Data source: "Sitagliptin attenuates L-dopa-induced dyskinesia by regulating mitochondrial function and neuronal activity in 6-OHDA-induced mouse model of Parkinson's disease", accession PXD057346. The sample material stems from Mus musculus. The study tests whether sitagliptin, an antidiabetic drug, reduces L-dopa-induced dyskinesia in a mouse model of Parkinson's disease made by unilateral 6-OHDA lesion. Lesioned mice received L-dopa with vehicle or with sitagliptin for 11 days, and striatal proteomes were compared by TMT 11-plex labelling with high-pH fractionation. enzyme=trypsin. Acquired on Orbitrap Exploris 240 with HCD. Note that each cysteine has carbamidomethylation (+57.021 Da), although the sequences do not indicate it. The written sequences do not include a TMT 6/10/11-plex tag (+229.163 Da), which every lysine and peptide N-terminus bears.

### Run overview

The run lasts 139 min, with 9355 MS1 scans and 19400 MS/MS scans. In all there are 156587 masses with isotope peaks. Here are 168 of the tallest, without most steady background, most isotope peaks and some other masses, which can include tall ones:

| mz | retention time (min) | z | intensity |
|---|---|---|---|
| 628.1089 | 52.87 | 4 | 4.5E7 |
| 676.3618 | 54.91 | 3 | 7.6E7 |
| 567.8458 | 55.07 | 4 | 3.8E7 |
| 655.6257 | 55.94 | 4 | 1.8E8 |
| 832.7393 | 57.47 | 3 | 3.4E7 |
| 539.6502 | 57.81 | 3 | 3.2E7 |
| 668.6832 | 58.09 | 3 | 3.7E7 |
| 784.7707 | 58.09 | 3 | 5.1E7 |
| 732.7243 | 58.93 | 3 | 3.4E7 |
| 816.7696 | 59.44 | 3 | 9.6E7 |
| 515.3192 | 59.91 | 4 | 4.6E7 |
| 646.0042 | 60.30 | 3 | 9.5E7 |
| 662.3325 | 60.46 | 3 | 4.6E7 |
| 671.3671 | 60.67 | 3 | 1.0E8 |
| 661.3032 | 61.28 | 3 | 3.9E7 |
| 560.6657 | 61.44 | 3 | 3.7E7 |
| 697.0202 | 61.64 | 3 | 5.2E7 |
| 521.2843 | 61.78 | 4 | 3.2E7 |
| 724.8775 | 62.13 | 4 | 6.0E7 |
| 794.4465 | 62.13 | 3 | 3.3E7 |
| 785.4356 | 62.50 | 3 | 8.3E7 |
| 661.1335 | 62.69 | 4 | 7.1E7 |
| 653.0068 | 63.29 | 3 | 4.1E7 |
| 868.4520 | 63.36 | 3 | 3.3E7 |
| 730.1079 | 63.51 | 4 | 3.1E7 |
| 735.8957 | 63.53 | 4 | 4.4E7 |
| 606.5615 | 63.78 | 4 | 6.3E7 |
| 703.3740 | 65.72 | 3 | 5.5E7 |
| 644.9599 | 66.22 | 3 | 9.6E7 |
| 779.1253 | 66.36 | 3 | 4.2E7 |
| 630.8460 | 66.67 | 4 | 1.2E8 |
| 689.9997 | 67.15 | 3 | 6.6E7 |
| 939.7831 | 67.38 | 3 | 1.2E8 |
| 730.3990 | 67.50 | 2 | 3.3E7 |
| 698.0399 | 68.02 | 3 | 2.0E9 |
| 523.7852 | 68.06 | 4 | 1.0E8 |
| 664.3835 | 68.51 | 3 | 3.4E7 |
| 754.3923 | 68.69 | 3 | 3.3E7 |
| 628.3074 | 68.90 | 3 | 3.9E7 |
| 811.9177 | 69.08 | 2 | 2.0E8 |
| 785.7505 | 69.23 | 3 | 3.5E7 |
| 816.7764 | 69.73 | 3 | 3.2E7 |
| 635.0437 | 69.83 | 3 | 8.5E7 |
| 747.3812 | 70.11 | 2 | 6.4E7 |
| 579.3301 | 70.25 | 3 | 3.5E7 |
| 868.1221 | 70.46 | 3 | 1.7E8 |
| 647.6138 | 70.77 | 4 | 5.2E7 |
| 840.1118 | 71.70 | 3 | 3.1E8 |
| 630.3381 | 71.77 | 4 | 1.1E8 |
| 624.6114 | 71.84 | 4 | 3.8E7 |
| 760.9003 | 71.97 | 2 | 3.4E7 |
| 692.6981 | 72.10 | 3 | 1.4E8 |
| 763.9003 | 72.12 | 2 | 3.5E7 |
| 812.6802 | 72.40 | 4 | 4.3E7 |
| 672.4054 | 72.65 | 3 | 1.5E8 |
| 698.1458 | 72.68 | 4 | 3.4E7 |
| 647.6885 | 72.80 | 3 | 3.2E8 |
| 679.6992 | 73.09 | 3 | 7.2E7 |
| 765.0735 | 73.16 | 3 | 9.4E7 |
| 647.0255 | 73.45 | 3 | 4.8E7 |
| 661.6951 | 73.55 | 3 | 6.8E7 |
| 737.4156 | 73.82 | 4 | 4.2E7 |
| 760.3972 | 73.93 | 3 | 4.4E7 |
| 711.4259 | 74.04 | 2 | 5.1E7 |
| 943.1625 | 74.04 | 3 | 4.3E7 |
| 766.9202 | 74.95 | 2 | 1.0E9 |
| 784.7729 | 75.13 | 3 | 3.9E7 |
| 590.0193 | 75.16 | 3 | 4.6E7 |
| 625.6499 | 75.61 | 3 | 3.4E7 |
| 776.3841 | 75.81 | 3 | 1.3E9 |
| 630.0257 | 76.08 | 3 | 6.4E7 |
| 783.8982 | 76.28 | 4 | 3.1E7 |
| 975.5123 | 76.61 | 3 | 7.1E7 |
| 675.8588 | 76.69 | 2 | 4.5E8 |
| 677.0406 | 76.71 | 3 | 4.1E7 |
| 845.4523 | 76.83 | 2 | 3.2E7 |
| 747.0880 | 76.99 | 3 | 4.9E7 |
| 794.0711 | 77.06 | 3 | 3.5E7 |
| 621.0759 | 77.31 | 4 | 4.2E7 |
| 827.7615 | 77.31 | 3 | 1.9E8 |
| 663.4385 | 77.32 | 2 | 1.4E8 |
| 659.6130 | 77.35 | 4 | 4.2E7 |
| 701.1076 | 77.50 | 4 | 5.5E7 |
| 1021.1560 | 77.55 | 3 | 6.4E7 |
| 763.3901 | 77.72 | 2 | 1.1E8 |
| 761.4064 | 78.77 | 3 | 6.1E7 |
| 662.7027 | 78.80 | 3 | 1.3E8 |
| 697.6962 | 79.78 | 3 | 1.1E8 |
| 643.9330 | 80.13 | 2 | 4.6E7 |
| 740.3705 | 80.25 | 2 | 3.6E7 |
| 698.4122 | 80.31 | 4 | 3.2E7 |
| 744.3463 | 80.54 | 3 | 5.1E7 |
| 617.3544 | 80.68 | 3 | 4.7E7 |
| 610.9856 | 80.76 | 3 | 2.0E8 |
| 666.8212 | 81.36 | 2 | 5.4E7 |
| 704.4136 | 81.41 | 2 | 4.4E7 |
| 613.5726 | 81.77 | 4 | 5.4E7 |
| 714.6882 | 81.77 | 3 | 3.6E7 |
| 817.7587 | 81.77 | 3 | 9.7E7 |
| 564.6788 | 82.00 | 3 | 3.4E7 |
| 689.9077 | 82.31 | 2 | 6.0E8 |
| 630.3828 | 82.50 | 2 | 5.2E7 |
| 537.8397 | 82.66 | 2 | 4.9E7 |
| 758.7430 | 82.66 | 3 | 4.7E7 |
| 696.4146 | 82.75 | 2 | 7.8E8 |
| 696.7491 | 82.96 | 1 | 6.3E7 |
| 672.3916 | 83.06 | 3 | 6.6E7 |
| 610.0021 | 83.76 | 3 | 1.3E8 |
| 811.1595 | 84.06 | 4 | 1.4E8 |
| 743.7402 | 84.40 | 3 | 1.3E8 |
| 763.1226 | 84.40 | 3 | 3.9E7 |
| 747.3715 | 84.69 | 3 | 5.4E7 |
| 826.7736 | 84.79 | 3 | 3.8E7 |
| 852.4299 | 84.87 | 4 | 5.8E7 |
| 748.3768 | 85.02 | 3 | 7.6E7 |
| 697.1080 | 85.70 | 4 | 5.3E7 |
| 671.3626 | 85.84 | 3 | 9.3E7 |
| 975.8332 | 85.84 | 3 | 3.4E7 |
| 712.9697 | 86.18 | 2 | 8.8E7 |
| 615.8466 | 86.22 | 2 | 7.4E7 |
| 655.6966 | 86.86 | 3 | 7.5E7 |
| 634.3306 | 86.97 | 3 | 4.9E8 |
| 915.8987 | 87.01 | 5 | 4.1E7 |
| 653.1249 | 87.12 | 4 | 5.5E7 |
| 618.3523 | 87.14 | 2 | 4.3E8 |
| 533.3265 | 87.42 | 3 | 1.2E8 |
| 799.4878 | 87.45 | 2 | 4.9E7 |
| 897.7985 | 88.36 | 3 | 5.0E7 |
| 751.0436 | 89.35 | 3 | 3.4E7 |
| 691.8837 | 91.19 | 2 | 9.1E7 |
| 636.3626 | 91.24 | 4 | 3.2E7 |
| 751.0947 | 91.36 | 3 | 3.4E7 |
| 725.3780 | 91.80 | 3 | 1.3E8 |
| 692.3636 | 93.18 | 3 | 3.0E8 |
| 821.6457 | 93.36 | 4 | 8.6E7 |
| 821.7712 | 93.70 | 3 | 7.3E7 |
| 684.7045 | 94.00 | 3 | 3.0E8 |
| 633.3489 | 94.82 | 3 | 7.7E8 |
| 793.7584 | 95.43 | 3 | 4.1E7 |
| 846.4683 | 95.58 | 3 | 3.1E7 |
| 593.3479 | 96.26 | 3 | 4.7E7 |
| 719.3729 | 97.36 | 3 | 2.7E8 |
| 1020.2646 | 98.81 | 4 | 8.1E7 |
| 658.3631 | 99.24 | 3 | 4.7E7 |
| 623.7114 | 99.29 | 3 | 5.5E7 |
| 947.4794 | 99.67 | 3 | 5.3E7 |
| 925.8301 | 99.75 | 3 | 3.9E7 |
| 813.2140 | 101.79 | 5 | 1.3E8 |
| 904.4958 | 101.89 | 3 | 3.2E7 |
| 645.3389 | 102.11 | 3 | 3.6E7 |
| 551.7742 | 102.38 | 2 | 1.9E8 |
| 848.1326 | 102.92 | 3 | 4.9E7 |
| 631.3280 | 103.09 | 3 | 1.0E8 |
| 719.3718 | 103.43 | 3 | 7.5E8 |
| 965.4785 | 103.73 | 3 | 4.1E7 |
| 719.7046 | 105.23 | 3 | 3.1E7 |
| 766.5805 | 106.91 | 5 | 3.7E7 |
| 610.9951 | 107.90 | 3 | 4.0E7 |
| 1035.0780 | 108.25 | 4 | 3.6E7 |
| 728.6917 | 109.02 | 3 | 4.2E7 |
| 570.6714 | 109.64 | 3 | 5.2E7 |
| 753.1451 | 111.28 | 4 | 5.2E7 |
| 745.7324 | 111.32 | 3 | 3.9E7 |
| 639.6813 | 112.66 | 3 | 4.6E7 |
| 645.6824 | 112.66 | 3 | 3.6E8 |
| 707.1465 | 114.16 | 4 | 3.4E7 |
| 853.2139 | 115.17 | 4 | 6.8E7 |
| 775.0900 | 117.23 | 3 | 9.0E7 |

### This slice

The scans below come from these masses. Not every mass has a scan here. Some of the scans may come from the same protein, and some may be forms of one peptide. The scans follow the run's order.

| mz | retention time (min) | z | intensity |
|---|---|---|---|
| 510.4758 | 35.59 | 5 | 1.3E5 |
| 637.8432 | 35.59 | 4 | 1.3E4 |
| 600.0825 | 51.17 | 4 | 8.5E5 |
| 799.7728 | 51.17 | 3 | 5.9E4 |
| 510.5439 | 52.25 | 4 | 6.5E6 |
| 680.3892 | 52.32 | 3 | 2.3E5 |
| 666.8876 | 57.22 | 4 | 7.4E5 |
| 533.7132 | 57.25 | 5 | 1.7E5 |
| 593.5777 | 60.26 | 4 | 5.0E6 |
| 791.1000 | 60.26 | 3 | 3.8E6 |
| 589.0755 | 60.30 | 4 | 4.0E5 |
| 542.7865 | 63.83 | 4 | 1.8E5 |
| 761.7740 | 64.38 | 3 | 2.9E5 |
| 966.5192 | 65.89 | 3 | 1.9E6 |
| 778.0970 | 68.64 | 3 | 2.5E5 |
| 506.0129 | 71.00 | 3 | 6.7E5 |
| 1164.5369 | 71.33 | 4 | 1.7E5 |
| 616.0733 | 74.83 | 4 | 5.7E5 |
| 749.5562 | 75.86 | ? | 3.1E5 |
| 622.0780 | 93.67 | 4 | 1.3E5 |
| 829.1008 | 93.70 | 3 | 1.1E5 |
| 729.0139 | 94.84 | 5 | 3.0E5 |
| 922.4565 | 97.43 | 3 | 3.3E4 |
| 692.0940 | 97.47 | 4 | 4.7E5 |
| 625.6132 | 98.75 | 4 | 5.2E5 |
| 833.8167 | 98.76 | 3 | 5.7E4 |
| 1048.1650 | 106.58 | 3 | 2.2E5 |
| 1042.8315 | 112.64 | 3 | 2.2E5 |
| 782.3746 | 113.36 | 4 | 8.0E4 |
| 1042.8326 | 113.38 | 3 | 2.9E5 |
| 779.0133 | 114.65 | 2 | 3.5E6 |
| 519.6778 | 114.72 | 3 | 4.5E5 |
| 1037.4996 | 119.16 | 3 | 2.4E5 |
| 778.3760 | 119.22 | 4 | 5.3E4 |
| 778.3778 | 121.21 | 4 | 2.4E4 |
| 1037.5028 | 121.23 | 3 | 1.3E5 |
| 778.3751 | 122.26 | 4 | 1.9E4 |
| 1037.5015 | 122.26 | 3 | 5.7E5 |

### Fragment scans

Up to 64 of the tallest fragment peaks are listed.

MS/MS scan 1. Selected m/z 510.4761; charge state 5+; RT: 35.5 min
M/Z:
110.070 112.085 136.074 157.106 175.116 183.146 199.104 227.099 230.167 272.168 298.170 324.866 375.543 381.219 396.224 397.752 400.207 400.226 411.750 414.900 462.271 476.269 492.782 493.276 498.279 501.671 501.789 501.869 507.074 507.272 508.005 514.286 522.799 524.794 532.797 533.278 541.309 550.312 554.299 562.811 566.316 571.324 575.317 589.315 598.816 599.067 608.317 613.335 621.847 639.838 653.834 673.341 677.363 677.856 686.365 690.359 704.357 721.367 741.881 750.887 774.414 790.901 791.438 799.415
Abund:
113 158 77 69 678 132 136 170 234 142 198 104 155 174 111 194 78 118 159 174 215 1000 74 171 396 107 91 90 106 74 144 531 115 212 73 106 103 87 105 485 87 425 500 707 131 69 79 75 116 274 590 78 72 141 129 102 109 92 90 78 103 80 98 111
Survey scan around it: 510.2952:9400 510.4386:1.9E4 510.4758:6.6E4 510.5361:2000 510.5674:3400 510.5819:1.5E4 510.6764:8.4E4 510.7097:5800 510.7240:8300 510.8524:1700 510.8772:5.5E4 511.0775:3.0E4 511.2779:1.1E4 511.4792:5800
Match: ERPPIEPEETPPRPSLYRR
Confidence: 0.99
Runners-up: none found
From: Acylglycerol kinase, mitochondrial (Agk, Q9ESW4)
What each peak is:
476.269 → b6^2
589.315 → b8^2
175.116 → y1
653.834 → b9^2
514.286 → y8-17^2
562.811 → y9-17^2
571.324 → y9^2
498.279 → b2-17
230.167 → intact tag
524.794 → b7^2
298.170 → b3-17^2
381.219 → y9^3
414.900 → y10^3
227.099 → internal EP
411.750 → b5^2
112.085 → Imm-R-17
677.856 → y11-17^2
199.104 → internal TP
686.365 → y11^2
621.847 → y10^2
522.799 → y8^2
799.415 → y13^2
396.224 → y6^2
704.357 → b10^2
533.278 → y13^3
507.074 → p-17^5
774.414 → y6-17
791.438 → y6
741.881 → y12-18^2
790.901 → y13-17^2
750.887 → y12^2
136.074 → Imm-Y
613.335 → y10-17^2
507.272 → p-17^5+i
677.363 → y5-17
157.106 → y1-18

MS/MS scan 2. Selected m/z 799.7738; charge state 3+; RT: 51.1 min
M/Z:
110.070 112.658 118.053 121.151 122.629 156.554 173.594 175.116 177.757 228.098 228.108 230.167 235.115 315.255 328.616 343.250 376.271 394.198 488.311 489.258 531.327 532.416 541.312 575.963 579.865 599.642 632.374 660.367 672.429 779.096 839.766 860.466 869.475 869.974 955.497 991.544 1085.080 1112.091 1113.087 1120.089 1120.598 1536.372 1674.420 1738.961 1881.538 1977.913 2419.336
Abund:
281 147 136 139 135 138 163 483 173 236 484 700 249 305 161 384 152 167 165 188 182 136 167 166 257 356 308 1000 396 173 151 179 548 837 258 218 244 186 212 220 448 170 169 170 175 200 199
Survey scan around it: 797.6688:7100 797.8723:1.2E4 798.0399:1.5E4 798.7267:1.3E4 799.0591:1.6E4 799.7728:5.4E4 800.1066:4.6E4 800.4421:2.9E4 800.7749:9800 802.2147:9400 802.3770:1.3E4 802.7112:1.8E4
Match: LTSEPHTEDKEALVTIR
Confidence: 0.90
Runners-up: none found
From: Ataxin-10 (Atxn10, P28658)
What each peak is:
660.367 → b4
869.974 → y13^2+i
230.167 → intact tag
869.475 → y13^2
175.116 → y1
672.429 → y6
343.250 → b1
632.374 → a4
315.255 → a1
110.070 → Imm-H
955.497 → b13^2
579.865 → y8^2
489.258 → b7-18^2
1112.091 → b16^2
531.327 → b3
860.466 → y13-18^2
488.311 → y4

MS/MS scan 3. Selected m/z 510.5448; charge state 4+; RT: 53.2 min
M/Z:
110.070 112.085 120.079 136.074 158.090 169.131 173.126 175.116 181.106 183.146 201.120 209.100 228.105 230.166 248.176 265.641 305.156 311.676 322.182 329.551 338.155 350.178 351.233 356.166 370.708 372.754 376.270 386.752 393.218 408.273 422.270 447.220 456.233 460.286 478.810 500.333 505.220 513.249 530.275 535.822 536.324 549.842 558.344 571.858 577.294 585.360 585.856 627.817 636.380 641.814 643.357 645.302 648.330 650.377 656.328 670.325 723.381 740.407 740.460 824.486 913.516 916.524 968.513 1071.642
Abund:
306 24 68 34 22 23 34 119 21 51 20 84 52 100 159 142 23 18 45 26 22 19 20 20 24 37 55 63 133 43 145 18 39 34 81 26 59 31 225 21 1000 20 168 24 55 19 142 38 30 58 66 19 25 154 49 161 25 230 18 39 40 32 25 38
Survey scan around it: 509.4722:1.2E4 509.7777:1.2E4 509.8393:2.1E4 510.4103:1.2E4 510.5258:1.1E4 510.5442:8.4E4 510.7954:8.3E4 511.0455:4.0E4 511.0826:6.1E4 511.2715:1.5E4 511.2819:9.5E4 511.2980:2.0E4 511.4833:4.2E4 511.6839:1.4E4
Match: KNAALDVEPIHAFR
Confidence: 0.99
Runners-up: none found
From: Striatin-4 (Strn4, P58404)
What each peak is:
536.324 → b6^2
110.070 → Imm-H
740.407 → y6
530.275 → y4
650.377 → b8^2
422.270 → b4^2
265.641 → y4^2
585.856 → b7^2
393.218 → y3
175.116 → y1
230.166 → intact tag
209.100 → internal HA
478.810 → b5^2
120.079 → Imm-F
643.357 → y5
386.752 → b3^2
322.182 → y2
1071.642 → b6
513.249 → y4-17
723.381 → y6-17
968.513 → y8
112.085 → Imm-R-17
370.708 → y6^2
305.156 → y2-17
158.090 → y1-17
181.106 → internal HA-28
356.166 → internal HAF
351.233 → b2^2

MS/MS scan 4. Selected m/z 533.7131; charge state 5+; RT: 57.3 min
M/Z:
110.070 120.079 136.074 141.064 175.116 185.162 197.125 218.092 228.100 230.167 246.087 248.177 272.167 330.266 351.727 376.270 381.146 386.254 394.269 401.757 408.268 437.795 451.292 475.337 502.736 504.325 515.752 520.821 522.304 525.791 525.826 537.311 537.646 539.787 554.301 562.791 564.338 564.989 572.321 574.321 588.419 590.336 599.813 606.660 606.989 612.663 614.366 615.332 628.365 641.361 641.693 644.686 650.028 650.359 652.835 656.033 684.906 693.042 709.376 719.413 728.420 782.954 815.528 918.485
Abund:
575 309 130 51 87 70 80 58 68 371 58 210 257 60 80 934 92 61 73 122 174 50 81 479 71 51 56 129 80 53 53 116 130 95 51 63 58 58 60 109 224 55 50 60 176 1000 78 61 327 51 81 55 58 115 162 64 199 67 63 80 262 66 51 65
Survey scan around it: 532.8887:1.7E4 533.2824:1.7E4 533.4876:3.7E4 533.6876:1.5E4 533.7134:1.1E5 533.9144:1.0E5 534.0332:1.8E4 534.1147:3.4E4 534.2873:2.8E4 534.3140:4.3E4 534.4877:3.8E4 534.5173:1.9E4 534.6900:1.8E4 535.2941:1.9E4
Match: DKLPQSQLSHQDLQLVK
Confidence: 0.99
Runners-up: none found
From: Ribosomal protein S6 kinase alpha-1 (Rps6ka1, P18653)
What each peak is:
612.663 → b12^3
376.270 → y1
110.070 → Imm-H
475.337 → y2
230.167 → intact tag
628.365 → b7^2
728.420 → b9^2
588.419 → y3
684.906 → b8^2
408.268 → b3^2
520.821 → b5^2
650.359 → b13^3
574.321 → b11^3
381.146 → internal HQD
719.413 → b9-18^2
351.727 → b2^2
693.042 → b14^3
918.485 → b12^2
564.338 → b6^2
815.528 → b3

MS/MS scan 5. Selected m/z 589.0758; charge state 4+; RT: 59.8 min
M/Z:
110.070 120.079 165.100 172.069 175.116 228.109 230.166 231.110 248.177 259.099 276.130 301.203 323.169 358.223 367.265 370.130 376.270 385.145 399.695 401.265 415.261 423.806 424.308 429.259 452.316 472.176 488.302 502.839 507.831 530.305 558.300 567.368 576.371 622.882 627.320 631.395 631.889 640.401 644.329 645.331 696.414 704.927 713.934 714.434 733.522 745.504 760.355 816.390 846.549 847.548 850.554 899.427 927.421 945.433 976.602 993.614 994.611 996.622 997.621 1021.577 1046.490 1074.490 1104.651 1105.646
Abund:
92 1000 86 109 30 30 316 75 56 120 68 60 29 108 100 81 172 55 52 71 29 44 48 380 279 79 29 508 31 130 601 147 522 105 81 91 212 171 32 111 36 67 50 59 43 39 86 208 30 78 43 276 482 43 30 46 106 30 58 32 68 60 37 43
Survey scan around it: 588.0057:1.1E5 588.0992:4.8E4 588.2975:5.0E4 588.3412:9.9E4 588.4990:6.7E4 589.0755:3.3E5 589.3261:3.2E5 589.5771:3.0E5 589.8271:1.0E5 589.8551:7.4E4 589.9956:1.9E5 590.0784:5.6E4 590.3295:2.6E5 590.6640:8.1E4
Match: AGAESD[Dehydrated]GQFQFTGIKK
Confidence: 0.40
Runners-up: AGAESDGQFQFT[Dehydrated]GIKK (prob. 0.15)
The fragments leave the site open.
From: ATP synthase F(0) complex subunit k, mitochondrial (Atp5mk, Q78IK2), if the peptide is right
What each peak is (top candidate):
120.079 → Imm-F
558.300 → b4
576.371 → y6^2
502.839 → y5^2
927.421 → b8
429.259 → b3
230.166 → intact tag
452.316 → y4^2
899.427 → a8
631.889 → y7-17^2
376.270 → y1
640.401 → y7^2
567.368 → y6-18^2
530.305 → a4
645.331 → b5
358.223 → b2
367.265 → y2^2
631.395 → y7-18^2
370.130 → internal SD[Dehydrated]GQ
627.320 → b5-18
401.265 → a3
1046.490 → a9
276.130 → internal QF
704.927 → y8-18^2
301.203 → b1
1074.490 → b9
714.434 → y8^2+i
713.934 → y8^2
423.806 → y3^2
733.522 → y2

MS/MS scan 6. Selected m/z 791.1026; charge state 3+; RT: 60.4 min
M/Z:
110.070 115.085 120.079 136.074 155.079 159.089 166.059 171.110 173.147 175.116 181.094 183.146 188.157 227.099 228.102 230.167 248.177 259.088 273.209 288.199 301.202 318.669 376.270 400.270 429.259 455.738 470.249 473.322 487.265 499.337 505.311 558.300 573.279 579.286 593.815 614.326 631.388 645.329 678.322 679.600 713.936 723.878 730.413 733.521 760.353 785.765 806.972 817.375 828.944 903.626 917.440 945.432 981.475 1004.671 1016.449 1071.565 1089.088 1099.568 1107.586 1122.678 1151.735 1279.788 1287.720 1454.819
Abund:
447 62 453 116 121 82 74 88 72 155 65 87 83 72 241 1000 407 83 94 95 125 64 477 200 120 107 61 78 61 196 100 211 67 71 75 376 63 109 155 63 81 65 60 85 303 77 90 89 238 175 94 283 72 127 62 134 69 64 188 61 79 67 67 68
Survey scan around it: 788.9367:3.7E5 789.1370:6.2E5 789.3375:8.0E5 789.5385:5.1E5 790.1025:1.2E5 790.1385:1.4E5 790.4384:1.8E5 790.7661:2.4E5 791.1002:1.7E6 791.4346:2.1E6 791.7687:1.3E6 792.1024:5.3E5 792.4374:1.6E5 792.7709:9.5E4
Match: AGAESDGQFQFTGIKK
Confidence: 0.99
Runners-up: none found
From: ATP synthase F(0) complex subunit k, mitochondrial (Atp5mk, Q78IK2)
What each peak is:
230.167 → intact tag
376.270 → y1
120.079 → Imm-F
760.353 → b6
945.432 → b8
558.300 → b4
903.626 → y4
1004.671 → y5
301.202 → b1
429.259 → b3
645.329 → b5
917.440 → a8
273.209 → a1
817.375 → b7
733.521 → y2
713.936 → y8^2
1151.735 → y6
1279.788 → y7
631.388 → y7-18^2

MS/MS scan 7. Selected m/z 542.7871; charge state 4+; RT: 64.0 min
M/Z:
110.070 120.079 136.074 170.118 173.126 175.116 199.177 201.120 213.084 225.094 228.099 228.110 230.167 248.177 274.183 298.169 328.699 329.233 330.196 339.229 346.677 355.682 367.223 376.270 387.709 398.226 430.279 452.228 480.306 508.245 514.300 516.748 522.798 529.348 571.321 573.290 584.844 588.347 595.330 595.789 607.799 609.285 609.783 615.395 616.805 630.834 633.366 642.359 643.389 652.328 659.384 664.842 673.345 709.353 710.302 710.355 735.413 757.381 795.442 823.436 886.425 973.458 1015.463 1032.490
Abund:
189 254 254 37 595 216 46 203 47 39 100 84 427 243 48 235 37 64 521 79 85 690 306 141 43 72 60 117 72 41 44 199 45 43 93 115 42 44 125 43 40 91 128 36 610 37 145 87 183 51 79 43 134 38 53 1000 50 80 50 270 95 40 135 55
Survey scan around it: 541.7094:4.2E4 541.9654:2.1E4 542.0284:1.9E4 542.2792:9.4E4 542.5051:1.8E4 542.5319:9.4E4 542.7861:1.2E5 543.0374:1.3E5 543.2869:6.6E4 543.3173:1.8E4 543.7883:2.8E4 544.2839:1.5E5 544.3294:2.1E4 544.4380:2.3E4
Match: HLDDLISIEEDAGTRVR
Confidence: 0.99
Runners-up: none found
From: M-phase phosphoprotein 8 (Mphosph8, Q3TYA6)
What each peak is:
710.355 → b4
355.682 → b4^2
616.805 → y11^2
173.126 → internal IS-28
330.196 → y6^2
230.167 → intact tag
367.223 → b1
823.436 → b5
298.169 → b3^2
175.116 → y1
201.120 → internal IS
516.748 → y9^2
110.070 → Imm-H
1015.463 → y9-17
673.345 → y12^2
595.330 → b3
452.228 → y8^2
573.290 → y10^2
886.425 → y8-17
571.321 → y5-17
642.359 → y6-17
346.677 → b4-18^2
757.381 → y7-17
339.229 → a1
659.384 → y6
480.306 → b2
430.279 → y3
1032.490 → y9
795.442 → a5
274.183 → y2
514.300 → y4-17
588.347 → y5
387.709 → y7^2
607.799 → y11-18^2

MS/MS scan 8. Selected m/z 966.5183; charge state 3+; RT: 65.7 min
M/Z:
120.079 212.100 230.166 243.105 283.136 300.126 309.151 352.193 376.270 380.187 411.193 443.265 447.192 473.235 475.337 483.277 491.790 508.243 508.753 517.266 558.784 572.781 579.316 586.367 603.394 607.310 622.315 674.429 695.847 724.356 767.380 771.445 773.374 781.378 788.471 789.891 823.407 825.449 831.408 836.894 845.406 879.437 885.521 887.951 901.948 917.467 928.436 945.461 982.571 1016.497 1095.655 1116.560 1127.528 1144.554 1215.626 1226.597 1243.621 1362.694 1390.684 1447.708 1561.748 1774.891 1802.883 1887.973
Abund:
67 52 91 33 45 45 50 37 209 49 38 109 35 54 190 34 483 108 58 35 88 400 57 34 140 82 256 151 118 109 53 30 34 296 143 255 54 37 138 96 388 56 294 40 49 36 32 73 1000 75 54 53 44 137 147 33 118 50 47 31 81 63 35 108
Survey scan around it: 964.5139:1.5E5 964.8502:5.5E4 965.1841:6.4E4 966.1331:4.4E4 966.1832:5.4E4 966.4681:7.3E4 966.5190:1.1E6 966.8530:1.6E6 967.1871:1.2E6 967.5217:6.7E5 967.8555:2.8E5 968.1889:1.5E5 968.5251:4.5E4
Match: RAACQEAQVFGNQLIPPNAQVK
Confidence: 0.99
Runners-up: none found
From: Acylglycerol kinase, mitochondrial (Agk, Q9ESW4)
What each peak is:
982.571 → y7
491.790 → y7^2
572.781 → b8^2
845.406 → b13^2
781.378 → b12^2
885.521 → y6
622.315 → b9^2
376.270 → y1
475.337 → y2
674.429 → y4
1215.626 → a9
788.471 → y5
603.394 → y3
1144.554 → b8
695.847 → b10^2
1243.621 → b9
443.265 → y6^2
724.356 → b11^2
508.243 → internal PPNAQ
836.894 → b13-17^2
230.166 → intact tag
607.310 → internal PPNAQV
1561.748 → b12
1016.497 → b7
945.461 → b6
120.079 → Imm-F
1774.891 → a14
508.753 → b7^2
473.235 → b6^2
1095.655 → y8
1116.560 → a8
212.100 → internal PN
1362.694 → a10
309.151 → internal PPN
380.187 → internal PPNA
901.948 → b14^2
1390.684 → b10
283.136 → internal PNA
300.126 → internal GNQ
1127.528 → b8-17
411.193 → internal PNAQ
917.467 → a6
1802.883 → b14
447.192 → internal FGNQ
483.277 → y7-17^2
586.367 → y3-17
243.105 → internal NQ
1226.597 → b9-17
928.436 → b6-17
1447.708 → b11
771.445 → y5-17

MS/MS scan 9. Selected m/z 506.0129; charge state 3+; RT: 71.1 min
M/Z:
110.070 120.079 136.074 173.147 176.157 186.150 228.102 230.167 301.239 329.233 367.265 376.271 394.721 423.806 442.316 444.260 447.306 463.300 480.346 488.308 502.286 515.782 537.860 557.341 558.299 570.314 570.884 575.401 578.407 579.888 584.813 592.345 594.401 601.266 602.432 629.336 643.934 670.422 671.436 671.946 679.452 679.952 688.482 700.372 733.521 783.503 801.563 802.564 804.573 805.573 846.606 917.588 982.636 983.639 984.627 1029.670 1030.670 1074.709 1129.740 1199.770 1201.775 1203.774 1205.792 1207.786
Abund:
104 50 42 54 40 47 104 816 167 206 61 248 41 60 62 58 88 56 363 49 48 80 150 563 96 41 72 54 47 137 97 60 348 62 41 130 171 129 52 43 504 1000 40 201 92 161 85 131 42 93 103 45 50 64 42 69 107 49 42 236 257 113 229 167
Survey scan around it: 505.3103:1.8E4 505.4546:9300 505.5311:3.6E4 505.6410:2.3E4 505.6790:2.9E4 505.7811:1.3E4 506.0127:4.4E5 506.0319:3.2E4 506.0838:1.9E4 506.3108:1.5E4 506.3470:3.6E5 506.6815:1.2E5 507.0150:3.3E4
Match: VLDILKK
Confidence: 0.99
Runners-up: none found
From: Ataxin-10 (Atxn10, P28658) (or a close relative)
What each peak is:
230.167 → intact tag
557.341 → b3
480.346 → y4^2
594.401 → y6^2
376.271 → y1
329.233 → b1
301.239 → a1
783.503 → b5
537.860 → y5^2
670.422 → b4
846.606 → y3
733.521 → y2
570.884 → b6^2
442.316 → b2
367.265 → y2^2
423.806 → y3^2
1074.709 → y5

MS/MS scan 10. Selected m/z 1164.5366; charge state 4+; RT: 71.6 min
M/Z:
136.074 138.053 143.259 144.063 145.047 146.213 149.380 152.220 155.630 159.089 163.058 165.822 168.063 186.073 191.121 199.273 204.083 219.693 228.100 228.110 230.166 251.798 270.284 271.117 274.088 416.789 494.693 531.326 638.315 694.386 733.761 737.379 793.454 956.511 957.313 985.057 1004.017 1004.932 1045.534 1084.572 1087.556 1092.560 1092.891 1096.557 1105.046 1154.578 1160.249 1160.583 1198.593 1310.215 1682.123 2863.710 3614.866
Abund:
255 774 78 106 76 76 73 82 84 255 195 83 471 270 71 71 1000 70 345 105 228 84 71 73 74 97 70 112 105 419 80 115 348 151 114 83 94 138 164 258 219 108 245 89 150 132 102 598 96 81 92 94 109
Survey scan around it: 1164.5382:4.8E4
Match: TTVYVYQWPAEKENNTGVVSQTFR plus an N-glycan near 1378 Da; its composition is open, taking the precursor as the M+1 isotope peak
Confidence: 0.90
Runners-up: none found
From: Ectonucleoside triphosphate diphosphohydrolase 3 (Entpd3, Q8BFW6)
What each peak is:
204.083 → ox HexNAc
138.053 → ox HexNAc fragment
1160.583 → y18^2
168.063 → ox HexNAc-2H2O
694.386 → b4
793.454 → b5
186.073 → ox HexNAc-H2O
1084.572 → b7
159.089 → Imm-W
136.074 → Imm-Y
1092.891 → Y0^3+i
230.166 → intact tag
1087.556 → y17-18^2
956.511 → b6
531.326 → b3
1092.560 → Y0^3
144.063 → ox HexNAc fragment
638.315 → y5
1160.249 → Y1^3
1096.557 → y17^2

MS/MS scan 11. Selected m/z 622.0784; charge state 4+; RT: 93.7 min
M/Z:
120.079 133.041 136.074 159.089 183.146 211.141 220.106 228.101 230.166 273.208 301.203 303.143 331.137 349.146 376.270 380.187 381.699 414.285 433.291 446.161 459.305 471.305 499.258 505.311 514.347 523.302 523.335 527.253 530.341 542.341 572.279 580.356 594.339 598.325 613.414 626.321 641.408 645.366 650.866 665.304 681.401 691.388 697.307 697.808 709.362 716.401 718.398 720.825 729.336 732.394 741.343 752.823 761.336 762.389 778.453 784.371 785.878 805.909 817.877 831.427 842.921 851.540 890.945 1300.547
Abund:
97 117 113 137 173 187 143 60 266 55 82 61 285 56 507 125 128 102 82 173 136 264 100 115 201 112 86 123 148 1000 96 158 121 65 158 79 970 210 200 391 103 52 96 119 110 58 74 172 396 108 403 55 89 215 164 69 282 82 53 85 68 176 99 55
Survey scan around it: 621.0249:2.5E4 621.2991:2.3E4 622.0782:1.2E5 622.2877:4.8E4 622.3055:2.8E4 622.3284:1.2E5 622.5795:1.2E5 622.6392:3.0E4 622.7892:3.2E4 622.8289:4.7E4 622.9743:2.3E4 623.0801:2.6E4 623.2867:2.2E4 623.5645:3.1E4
Match: AIGAVPLIQGEYM[Oxidation]IPCEK, carrying a sodium ion in place of a proton (+21.982 Da) at an undetermined site
Confidence: 0.90
Runners-up: none found
From: Cathepsin D (Ctsd, P18242)
What each peak is:
542.341 → b4
641.408 → b5
376.270 → y1
729.336 → y10-64^2
785.878 → y11-64^2
230.166 → intact tag
471.305 → b3
762.389 → y4
514.347 → a4
851.540 → b7
613.414 → a5
381.699 → y4^2
697.808 → y9^2+i
133.041 → Imm-C(cam)
505.311 → y2
136.074 → Imm-Y
414.285 → b2
697.307 → y9^2
761.336 → y10^2
301.203 → b1
273.208 → a1
752.823 → y10-17^2
817.877 → y11^2

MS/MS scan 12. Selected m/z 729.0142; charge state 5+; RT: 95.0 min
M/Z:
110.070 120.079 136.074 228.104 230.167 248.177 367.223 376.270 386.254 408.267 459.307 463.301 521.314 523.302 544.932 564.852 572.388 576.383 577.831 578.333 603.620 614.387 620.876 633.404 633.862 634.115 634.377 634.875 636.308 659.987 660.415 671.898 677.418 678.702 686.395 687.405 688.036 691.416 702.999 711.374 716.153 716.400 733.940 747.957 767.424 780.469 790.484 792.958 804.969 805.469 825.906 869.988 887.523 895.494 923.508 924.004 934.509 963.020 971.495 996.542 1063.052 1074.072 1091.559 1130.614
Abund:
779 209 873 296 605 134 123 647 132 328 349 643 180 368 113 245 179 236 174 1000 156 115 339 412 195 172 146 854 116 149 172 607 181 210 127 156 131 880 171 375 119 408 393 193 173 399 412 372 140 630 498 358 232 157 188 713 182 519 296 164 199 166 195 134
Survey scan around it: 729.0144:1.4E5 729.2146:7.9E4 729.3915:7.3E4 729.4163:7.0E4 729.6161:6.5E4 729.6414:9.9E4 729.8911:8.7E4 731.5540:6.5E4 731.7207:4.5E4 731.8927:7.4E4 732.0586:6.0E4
Match: DLKPENILLDEEGHIKLTDFGLSK
Confidence: 0.50
Runners-up: DLKPENILLDEEGHIKITDFGLSK (prob. 0.50)
These differ only by I and L, which have the same mass.
From: Ribosomal protein S6 kinase alpha-1 (Rps6ka1, P18653) (or a close relative)
What each peak is (top candidate):
578.333 → b6^2
691.416 → b8^2
634.875 → b7^2
110.070 → Imm-H
376.270 → y1
463.301 → y2
805.469 → b10^2
230.167 → intact tag
963.020 → b13^2
633.404 → y4
790.484 → y10^2
780.469 → y5
733.940 → y9^2
869.988 → b11^2
408.267 → b3^2
576.383 → y3
887.523 → y12^2
120.079 → Imm-F
747.957 → b9^2
934.509 → b12^2
521.314 → b5^2
572.388 → internal KLT
1074.072 → y15^2
996.542 → y7
895.494 → y6
1130.614 → y16^2
688.036 → b14^3

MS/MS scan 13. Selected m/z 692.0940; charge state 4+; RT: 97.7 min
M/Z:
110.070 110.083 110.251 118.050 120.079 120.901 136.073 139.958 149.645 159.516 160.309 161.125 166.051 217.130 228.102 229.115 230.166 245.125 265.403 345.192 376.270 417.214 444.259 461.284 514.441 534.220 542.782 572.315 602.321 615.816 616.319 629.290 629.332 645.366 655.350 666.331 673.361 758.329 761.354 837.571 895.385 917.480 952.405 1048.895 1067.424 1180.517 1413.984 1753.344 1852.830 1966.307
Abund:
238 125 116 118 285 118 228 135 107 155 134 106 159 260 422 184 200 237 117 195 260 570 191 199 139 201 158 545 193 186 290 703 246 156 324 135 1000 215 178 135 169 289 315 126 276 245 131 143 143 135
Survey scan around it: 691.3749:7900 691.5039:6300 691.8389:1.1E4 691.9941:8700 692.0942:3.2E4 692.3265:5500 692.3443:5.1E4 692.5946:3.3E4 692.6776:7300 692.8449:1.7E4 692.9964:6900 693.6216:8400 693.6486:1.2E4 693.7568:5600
Match: DVQTPFVVELEVLDGHEPDGGQR
Confidence: 0.99
Runners-up: none found
From: Acyl-coenzyme A thioesterase 1 (Acot1, O55137) (or a close relative)
What each peak is:
673.361 → b4
629.290 → y6
417.214 → y4
572.315 → b3
655.350 → b4-18
952.405 → y9
917.480 → b6
120.079 → Imm-F
1067.424 → y10
217.130 → internal PF-28
1180.517 → y11
110.070 → Imm-H
245.125 → internal PF
758.329 → y7
534.220 → y10^2
230.166 → intact tag
345.192 → b1
444.259 → b2
229.115 → internal VE
761.354 → y14^2
895.385 → y8
645.366 → a4

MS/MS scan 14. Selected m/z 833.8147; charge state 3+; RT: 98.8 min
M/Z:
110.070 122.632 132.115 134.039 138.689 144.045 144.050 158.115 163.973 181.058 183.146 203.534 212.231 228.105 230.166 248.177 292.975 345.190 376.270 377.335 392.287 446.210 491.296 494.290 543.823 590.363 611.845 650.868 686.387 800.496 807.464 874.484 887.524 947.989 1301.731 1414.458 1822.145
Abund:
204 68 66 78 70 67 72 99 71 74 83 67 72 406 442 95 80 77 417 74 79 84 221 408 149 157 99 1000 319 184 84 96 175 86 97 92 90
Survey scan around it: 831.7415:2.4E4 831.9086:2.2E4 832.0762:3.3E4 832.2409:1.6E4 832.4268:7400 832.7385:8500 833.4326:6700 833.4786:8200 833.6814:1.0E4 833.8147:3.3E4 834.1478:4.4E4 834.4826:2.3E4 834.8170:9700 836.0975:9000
Match: DGLKDVVDALQSPLVDK
Confidence: 0.99
Runners-up: none found
From: Acyl-coenzyme A thioesterase 1 (Acot1, O55137)
What each peak is:
650.868 → b8^2
230.166 → intact tag
376.270 → y1
494.290 → b5^2
686.387 → b9^2
491.296 → y2
800.496 → y5
887.524 → y6
590.363 → y3
543.823 → b6^2
345.190 → b1

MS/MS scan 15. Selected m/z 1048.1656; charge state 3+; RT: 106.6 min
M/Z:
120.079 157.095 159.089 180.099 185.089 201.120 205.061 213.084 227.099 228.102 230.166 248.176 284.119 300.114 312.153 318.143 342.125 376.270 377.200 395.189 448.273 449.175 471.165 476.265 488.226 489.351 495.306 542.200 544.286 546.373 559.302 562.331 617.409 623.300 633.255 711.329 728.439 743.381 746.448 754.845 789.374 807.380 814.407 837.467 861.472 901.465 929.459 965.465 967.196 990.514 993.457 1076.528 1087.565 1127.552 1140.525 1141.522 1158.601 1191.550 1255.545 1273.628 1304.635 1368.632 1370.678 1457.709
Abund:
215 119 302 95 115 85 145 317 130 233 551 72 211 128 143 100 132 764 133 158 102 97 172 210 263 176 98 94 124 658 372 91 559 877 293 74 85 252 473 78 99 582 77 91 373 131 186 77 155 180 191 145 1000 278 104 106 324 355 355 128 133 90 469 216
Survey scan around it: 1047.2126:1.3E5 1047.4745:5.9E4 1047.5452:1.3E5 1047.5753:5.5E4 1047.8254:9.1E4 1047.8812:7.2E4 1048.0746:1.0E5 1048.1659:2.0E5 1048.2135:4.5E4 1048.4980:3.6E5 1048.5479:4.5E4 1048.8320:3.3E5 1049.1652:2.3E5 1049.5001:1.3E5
Match: M[Dioxidation]VMPSWFDLM[Oxidation]GLSPDAPEDEAGIK
Confidence: 0.50
Runners-up: MVM[Dioxidation]PSWFDLM[Oxidation]GLSPDAPEDEAGIK (prob. 0.40)
The fragments leave the site open.
From: Acyl-protein thioesterase 2 (Lypla2, Q9WTL7)
What each peak is (top candidate):
1087.565 → y8
623.300 → b3
376.270 → y1
546.373 → y3
807.380 → b5
617.409 → y4
230.166 → intact tag
746.448 → y5
1370.678 → y11
861.472 → y6
1255.545 → b8
1158.601 → y9
213.084 → internal PD
159.089 → Imm-W
633.255 → internal PSWFD
1457.709 → y12
120.079 → Imm-F
284.119 → internal PDA
993.457 → b6
990.514 → y7
489.351 → y2
471.165 → internal PEDE
205.061 → internal M[Oxidation]G
342.125 → internal PED
227.099 → internal PE
1273.628 → y10
300.114 → internal SPD
544.286 → y8^2
157.095 → internal PS-28
185.089 → internal PS
1141.522 → b7+i
1140.525 → b7
318.143 → internal LM[Oxidation]G
789.374 → b5-18
449.175 → internal WFD
542.200 → internal PEDEA
1368.632 → b9
201.120 → internal LS
728.439 → y5-18
814.407 → y14^2
965.465 → a6

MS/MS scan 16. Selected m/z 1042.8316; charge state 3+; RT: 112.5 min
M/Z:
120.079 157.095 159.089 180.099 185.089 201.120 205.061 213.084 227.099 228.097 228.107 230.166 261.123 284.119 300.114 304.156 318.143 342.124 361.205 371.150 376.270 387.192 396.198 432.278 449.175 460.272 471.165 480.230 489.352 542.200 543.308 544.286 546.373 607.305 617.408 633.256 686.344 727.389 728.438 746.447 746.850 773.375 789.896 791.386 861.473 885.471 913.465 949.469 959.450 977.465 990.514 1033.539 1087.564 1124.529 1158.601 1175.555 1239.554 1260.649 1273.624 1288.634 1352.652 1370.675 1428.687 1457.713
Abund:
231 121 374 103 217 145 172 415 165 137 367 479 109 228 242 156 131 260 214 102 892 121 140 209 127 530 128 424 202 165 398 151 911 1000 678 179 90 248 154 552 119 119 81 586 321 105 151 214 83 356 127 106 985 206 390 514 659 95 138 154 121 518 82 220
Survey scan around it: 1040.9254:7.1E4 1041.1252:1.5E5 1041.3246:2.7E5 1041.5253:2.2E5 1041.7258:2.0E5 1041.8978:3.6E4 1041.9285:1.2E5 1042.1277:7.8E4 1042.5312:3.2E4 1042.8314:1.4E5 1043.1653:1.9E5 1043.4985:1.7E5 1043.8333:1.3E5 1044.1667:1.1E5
Match: MVM[Oxidation]PSWFDLM[Oxidation]GLSPDAPEDEAGIK
Confidence: 0.99
Runners-up: none found
From: Acyl-protein thioesterase 2 (Lypla2, Q9WTL7)
What each peak is:
607.305 → b3
1087.564 → y8
546.373 → y3
376.270 → y1
617.408 → y4
1239.554 → b8
791.386 → b5
746.447 → y5
460.272 → b2
1370.675 → y11
1175.555 → b8-64
230.166 → intact tag
213.084 → internal PD
543.308 → b3-64
1158.601 → y9
159.089 → Imm-W
977.465 → b6
861.473 → y6
342.124 → internal PED
727.389 → b5-64
300.114 → internal SPD
120.079 → Imm-F
284.119 → internal PDA
1457.713 → y12
185.089 → internal PS
361.205 → b1
949.469 → a6
432.278 → a2
1124.529 → b7
489.352 → y2
633.256 → internal PSWFD
205.061 → internal M[Oxidation]G
227.099 → internal PE
542.200 → internal PEDEA
728.438 → y5-18
1288.634 → b9-64
913.465 → b6-64
544.286 → y8^2
201.120 → internal LS
1273.624 → y10
318.143 → internal LM[Oxidation]G
471.165 → internal PEDE
990.514 → y7
449.175 → internal WFD
157.095 → internal PS-28
773.375 → b5-18
261.123 → internal LM[Oxidation]
371.150 → internal SPDA
686.344 → b4-18
959.450 → b6-18

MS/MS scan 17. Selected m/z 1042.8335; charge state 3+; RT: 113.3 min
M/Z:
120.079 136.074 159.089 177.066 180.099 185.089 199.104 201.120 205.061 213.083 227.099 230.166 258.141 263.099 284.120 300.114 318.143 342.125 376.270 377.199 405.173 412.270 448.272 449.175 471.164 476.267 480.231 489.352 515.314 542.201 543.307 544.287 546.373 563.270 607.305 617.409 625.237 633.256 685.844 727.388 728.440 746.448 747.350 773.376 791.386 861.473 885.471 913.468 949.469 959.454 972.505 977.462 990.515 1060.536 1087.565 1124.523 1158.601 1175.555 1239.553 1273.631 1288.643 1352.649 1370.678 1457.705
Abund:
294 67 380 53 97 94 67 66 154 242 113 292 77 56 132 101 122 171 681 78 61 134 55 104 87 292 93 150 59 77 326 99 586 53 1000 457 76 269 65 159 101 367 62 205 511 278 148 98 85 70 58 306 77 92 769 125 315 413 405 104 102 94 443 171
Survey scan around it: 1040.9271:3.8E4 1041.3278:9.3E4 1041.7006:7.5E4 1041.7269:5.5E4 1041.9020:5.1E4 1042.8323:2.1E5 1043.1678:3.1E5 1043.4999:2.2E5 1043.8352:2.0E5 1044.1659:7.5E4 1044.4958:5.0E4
Same precursor as scan 16. A modification may sit on another residue here, which would move the fragments between the two sites. Shared peaks include scan 16's y6, y7, y8, y8^2, y9, y10, y11 and y12.
Match: M[Oxidation]VMPSWFDLM[Oxidation]GLSPDAPEDEAGIK
Confidence: 0.98
Runners-up: none found
From: Acyl-protein thioesterase 2 (Lypla2, Q9WTL7)
What each peak is:
607.305 → b3
1087.565 → y8
376.270 → y1
546.373 → y3
791.386 → b5
617.409 → y4
1370.678 → y11
1175.555 → b8-64
1239.553 → b8
159.089 → Imm-W
746.448 → y5
543.307 → b3-64
1158.601 → y9
977.462 → b6
120.079 → Imm-F
230.166 → intact tag
476.267 → b2
861.473 → y6
633.256 → internal PSWFD
213.083 → internal PD
773.376 → b5-18
342.125 → internal PED
1457.705 → y12
727.388 → b5-64
205.061 → internal M[Oxidation]G
489.352 → y2
412.270 → b2-64
284.120 → internal PDA
1124.523 → b7
318.143 → internal LM[Oxidation]G
227.099 → internal PE
1273.631 → y10
449.175 → internal WFD
1288.643 → b9-64
300.114 → internal SPD
728.440 → y5-18
544.287 → y8^2
913.468 → b6-64
1352.649 → b9
185.089 → internal PS
1060.536 → b7-64
471.164 → internal PEDE
949.469 → a6
377.199 → b1
258.141 → internal GLS
542.201 → internal PEDEA
990.515 → y7
625.237 → internal PDAPED
959.454 → b6-18
199.104 → internal PE-28
201.120 → internal LS
685.844 → y11^2
405.173 → internal M[Oxidation]GLS
972.505 → y7-18
263.099 → internal FD
448.272 → a2
177.066 → internal M[Oxidation]G-28

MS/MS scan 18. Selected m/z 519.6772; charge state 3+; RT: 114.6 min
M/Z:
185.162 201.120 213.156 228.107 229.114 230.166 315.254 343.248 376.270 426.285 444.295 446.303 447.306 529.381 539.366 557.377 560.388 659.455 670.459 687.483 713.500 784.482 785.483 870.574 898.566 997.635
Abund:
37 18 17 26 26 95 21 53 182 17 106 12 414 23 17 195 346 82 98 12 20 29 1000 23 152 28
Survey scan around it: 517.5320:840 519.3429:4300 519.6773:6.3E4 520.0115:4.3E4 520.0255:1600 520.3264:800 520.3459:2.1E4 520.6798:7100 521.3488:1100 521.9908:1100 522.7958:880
Match: ITLLDIVIAK
Confidence: 0.99
Runners-up: none found
From: Ataxin-10 (Atxn10, P28658)
What each peak is:
785.483 → b5
447.306 → y2
560.388 → y3
557.377 → b3
376.270 → y1
898.566 → b6
444.295 → b2
670.459 → b4
230.166 → intact tag
659.455 → y4
343.248 → b1
185.162 → internal IV-28
997.635 → b7
229.114 → internal LD
870.574 → a6
529.381 → a3
315.254 → a1
201.120 → internal LD-28
213.156 → internal IV
426.285 → b2-18
539.366 → b3-18

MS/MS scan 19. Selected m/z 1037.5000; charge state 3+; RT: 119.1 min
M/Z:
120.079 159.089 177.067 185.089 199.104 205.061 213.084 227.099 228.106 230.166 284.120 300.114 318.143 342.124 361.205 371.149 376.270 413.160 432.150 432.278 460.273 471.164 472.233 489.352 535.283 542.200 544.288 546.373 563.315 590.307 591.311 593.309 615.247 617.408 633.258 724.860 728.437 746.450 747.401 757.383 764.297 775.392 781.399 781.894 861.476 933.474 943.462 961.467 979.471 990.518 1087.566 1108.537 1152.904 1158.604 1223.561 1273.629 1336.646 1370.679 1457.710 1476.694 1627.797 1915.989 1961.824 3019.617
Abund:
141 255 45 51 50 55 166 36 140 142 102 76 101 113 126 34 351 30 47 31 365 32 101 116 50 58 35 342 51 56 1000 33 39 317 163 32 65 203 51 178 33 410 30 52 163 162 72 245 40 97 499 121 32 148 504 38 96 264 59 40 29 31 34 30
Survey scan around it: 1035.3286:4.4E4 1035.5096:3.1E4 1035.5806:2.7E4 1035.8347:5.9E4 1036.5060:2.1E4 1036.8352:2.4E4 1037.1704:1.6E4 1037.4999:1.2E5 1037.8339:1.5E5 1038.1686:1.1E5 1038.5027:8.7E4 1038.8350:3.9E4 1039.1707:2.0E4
Against scan 16, this peptide measures about 15.99 Da lighter. Recurring here: that scan's y6, y7, y8, y8^2, y9, y10, y11 and y12. Shifted by that mass: that scan's b3 to 591.311, b5 to 775.392, b6 to 961.467, b7 to 1108.537, b8 to 1223.561.
Match: MVMPSWFDLM[Oxidation]GLSPDAPEDEAGIK
Confidence: 0.99
Runners-up: none found
From: Acyl-protein thioesterase 2 (Lypla2, Q9WTL7)
What each peak is:
591.311 → b3
1223.561 → b8
1087.566 → y8
775.392 → b5
460.273 → b2
376.270 → y1
546.373 → y3
617.408 → y4
1370.679 → y11
159.089 → Imm-W
961.467 → b6
746.450 → y5
757.383 → b5-18
213.084 → internal PD
633.258 → internal PSWFD
861.476 → y6
933.474 → a6
1158.604 → y9
230.166 → intact tag
120.079 → Imm-F
361.205 → b1
1108.537 → b7
489.352 → y2
342.124 → internal PED
284.120 → internal PDA
318.143 → internal LM[Oxidation]G
990.518 → y7
1336.646 → b9
300.114 → internal SPD
943.462 → b6-18
728.437 → y5-18
1457.710 → y12
542.200 → internal PEDEA
205.061 → internal M[Oxidation]G
747.401 → a5
185.089 → internal PS
563.315 → a3
199.104 → internal PE-28
535.283 → y8-18^2
177.067 → internal M[Oxidation]G-28
1476.694 → b11-64
1273.629 → y10
227.099 → internal PE
544.288 → y8^2
371.149 → internal SPDA
471.164 → internal PEDE
432.278 → a2
413.160 → internal DAPE

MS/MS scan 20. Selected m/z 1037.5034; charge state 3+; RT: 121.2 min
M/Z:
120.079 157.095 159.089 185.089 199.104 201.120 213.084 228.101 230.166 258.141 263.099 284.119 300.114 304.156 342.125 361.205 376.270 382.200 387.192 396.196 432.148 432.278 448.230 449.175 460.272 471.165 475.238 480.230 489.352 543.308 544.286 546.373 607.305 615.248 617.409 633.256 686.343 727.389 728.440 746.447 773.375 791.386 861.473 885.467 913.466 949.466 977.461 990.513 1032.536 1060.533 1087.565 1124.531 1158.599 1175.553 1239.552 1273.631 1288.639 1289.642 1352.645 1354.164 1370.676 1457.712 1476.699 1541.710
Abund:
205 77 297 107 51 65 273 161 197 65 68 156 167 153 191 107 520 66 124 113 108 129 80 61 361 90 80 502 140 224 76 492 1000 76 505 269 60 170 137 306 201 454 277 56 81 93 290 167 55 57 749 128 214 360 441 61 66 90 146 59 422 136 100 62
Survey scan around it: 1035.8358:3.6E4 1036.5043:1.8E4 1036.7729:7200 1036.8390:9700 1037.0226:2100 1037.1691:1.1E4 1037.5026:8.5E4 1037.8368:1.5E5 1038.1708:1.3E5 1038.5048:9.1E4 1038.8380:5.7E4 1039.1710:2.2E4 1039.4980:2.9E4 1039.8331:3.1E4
The same precursor as scan 19, but 2 min later. A modification may sit on another residue here, which would move the fragments between the two sites. Shared peaks include scan 19's y6, y7, y8, y8^2, y9, y10, y11 and y12.
Match: MVM[Oxidation]PSWFDLMGLSPDAPEDEAGIK
Confidence: 0.99
Runners-up: none found
From: Acyl-protein thioesterase 2 (Lypla2, Q9WTL7)
What each peak is:
607.305 → b3
1087.565 → y8
376.270 → y1
617.409 → y4
546.373 → y3
791.386 → b5
1239.552 → b8
1370.676 → y11
460.272 → b2
1175.553 → b8-64
746.447 → y5
159.089 → Imm-W
977.461 → b6
861.473 → y6
213.084 → internal PD
633.256 → internal PSWFD
543.308 → b3-64
1158.599 → y9
120.079 → Imm-F
773.375 → b5-18
230.166 → intact tag
342.125 → internal PED
727.389 → b5-64
300.114 → internal SPD
990.513 → y7
284.119 → internal PDA
1352.645 → b9
489.352 → y2
728.440 → y5-18
1457.712 → y12
432.278 → a2
1124.531 → b7
361.205 → b1
185.089 → internal PS
1476.699 → b11-64
949.466 → a6
471.165 → internal PEDE
1289.642 → b9-64+i
913.466 → b6-64
157.095 → internal PS-28
544.286 → y8^2
263.099 → internal FD
1288.639 → b9-64
258.141 → internal GLS
201.120 → internal LS
1273.631 → y10
449.175 → internal WFD
686.343 → b4-18
1060.533 → b7-64

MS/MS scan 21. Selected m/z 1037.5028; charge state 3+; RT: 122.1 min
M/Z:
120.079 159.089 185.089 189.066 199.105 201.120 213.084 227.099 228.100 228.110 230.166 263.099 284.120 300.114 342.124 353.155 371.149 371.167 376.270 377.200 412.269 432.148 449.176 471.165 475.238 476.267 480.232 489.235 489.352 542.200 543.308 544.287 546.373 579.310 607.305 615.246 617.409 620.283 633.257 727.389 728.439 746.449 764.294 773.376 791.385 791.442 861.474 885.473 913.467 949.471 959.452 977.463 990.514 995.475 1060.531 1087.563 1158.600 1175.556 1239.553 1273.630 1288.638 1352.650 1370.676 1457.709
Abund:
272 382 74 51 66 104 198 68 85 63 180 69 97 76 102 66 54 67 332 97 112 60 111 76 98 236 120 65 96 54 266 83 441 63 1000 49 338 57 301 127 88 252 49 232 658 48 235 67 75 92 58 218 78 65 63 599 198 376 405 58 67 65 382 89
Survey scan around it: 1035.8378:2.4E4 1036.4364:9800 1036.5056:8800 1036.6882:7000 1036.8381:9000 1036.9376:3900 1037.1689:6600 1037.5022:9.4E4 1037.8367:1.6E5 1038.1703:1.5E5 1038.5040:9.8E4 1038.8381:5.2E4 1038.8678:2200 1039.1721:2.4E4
Same precursor as scan 20. A modification may sit on another residue here, which would move the fragments between the two sites. Recurring here: scan 20's y6, y7, y8, y8^2, y9, y10, y11 and y12.
Match: M[Oxidation]VMPSWFDLMGLSPDAPEDEAGIK
Confidence: 0.99
Runners-up: none found
From: Acyl-protein thioesterase 2 (Lypla2, Q9WTL7)
What each peak is:
607.305 → b3
791.385 → b5
1087.563 → y8
546.373 → y3
1239.553 → b8
159.089 → Imm-W
1370.676 → y11
1175.556 → b8-64
617.409 → y4
376.270 → y1
633.257 → internal PSWFD
120.079 → Imm-F
543.308 → b3-64
746.449 → y5
476.267 → b2
861.474 → y6
773.376 → b5-18
977.463 → b6
1158.600 → y9
213.084 → internal PD
230.166 → intact tag
727.389 → b5-64
412.269 → b2-64
449.176 → internal WFD
201.120 → internal LS
342.124 → internal PED
284.120 → internal PDA
377.200 → b1
489.352 → y2
949.471 → a6
1457.709 → y12
728.439 → y5-18
544.287 → y8^2
990.514 → y7
471.165 → internal PEDE
300.114 → internal SPD
913.467 → b6-64
185.089 → internal PS
263.099 → internal FD
227.099 → internal PE
371.167 → internal PSW
1288.638 → b9-64
199.105 → internal PE-28
353.155 → internal PSW-18
1060.531 → b7-64
579.310 → a3
959.452 → b6-18
1273.630 → y10
371.149 → internal SPDA
542.200 → internal PEDEA
189.066 → internal MG

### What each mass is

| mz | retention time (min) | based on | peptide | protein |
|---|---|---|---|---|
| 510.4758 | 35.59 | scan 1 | ERPPIEPEETPPRPSLYRR | Agk |
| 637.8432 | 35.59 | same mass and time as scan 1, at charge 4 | ERPPIEPEETPPRPSLYRR | Agk |
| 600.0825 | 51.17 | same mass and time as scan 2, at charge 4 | LTSEPHTEDKEALVTIR | Atxn10 |
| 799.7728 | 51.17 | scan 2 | LTSEPHTEDKEALVTIR | Atxn10 |
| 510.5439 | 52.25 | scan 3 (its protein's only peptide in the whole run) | KNAALDVEPIHAFR | Strn4 (rests on one peptide) |
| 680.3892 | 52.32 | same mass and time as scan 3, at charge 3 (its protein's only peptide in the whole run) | KNAALDVEPIHAFR | Strn4 (rests on one peptide) |
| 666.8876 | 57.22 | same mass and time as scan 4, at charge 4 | DKLPQSQLSHQDLQLVK | Rps6ka1 |
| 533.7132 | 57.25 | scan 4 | DKLPQSQLSHQDLQLVK | Rps6ka1 |
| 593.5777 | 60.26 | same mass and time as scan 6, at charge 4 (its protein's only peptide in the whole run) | AGAESDGQFQFTGIKK | Atp5mk (rests on one peptide) |
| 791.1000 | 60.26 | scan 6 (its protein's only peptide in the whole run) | AGAESDGQFQFTGIKK | Atp5mk (rests on one peptide) |
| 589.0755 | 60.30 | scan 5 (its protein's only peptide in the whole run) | AGAESD[Dehydrated]GQFQFTGIKK (only a guess) | Atp5mk, if the peptide is right (rests on one peptide) |
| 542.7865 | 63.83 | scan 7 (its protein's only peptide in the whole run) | HLDDLISIEEDAGTRVR | Mphosph8 (rests on one peptide) |
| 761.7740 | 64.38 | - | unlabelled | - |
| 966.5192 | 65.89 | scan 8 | RAACQEAQVFGNQLIPPNAQVK | Agk |
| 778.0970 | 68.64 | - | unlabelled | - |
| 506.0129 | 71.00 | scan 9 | VLDILKK | Atxn10 (or a close relative) |
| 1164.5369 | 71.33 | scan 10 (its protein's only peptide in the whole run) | TTVYVYQWPAEKENNTGVVSQTFR plus an N-glycan near 1378 Da; its composition is open, taking the precursor as the M+1 isotope peak | Entpd3 (rests on one peptide) |
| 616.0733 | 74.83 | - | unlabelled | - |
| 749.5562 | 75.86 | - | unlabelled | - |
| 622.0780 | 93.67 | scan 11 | AIGAVPLIQGEYM[Oxidation]IPCEK with a sodium ion in place of a proton (+21.982 Da) (unlocalised) | Ctsd |
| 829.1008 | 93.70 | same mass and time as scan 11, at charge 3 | AIGAVPLIQGEYM[Oxidation]IPCEK with a sodium ion in place of a proton (+21.982 Da) (unlocalised) | Ctsd |
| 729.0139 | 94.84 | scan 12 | DLKPENILLDEEGHIKLTDFGLSK (I or L uncertain) | Rps6ka1 (or a close relative) |
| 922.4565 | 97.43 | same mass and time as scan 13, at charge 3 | DVQTPFVVELEVLDGHEPDGGQR | Acot1 (or a close relative) |
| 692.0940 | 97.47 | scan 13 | DVQTPFVVELEVLDGHEPDGGQR | Acot1 (or a close relative) |
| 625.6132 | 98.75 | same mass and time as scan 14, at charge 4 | DGLKDVVDALQSPLVDK | Acot1 |
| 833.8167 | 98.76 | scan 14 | DGLKDVVDALQSPLVDK | Acot1 |
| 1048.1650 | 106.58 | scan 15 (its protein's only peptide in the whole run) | M[Dioxidation]VMPSWFDLM[Oxidation]GLSPDAPEDEAGIK (site uncertain) | Lypla2 (rests on one peptide) |
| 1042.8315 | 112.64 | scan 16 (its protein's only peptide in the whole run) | MVM[Oxidation]PSWFDLM[Oxidation]GLSPDAPEDEAGIK | Lypla2 (rests on one peptide) |
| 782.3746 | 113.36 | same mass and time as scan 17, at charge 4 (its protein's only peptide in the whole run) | M[Oxidation]VMPSWFDLM[Oxidation]GLSPDAPEDEAGIK | Lypla2 (rests on one peptide) |
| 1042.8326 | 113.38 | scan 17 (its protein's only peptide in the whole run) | M[Oxidation]VMPSWFDLM[Oxidation]GLSPDAPEDEAGIK | Lypla2 (rests on one peptide) |
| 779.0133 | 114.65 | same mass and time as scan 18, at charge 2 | ITLLDIVIAK | Atxn10 |
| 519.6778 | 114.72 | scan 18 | ITLLDIVIAK | Atxn10 |
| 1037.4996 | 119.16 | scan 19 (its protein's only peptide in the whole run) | MVMPSWFDLM[Oxidation]GLSPDAPEDEAGIK | Lypla2 (rests on one peptide) |
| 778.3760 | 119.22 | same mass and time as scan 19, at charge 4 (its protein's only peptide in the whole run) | MVMPSWFDLM[Oxidation]GLSPDAPEDEAGIK | Lypla2 (rests on one peptide) |
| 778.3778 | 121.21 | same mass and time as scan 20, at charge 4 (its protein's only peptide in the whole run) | MVM[Oxidation]PSWFDLMGLSPDAPEDEAGIK | Lypla2 (rests on one peptide) |
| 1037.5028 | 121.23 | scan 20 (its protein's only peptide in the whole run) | MVM[Oxidation]PSWFDLMGLSPDAPEDEAGIK | Lypla2 (rests on one peptide) |
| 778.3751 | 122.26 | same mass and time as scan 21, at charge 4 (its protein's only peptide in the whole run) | M[Oxidation]VMPSWFDLMGLSPDAPEDEAGIK | Lypla2 (rests on one peptide) |
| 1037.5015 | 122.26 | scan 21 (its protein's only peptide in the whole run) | M[Oxidation]VMPSWFDLMGLSPDAPEDEAGIK | Lypla2 (rests on one peptide) |

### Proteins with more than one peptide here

- Scans 1 and 8: 2 peptides of Acylglycerol kinase, mitochondrial (Agk, Q9ESW4). These scans cover residues 40-61 and 259-277 of its 421 residues.
- Scans 2, 9 and 18: 3 peptides of Ataxin-10 (Atxn10, P28658). These scans cover residues 50-56, 244-253 and 289-305 of its 475 residues. 1 of the peptides could also come from a close relative.
- Scans 4 and 12: 2 peptides of Ribosomal protein S6 kinase alpha-1 (Rps6ka1, P18653). These scans cover residues 187-210 and 668-684 of its 724 residues. 1 of the peptides could also come from a close relative.
- Scans 13 and 14: 2 peptides of Acyl-coenzyme A thioesterase 1 (Acot1, O55137). These scans cover residues 97-119 and 287-303 of its 419 residues. 1 of the peptides could also come from a close relative.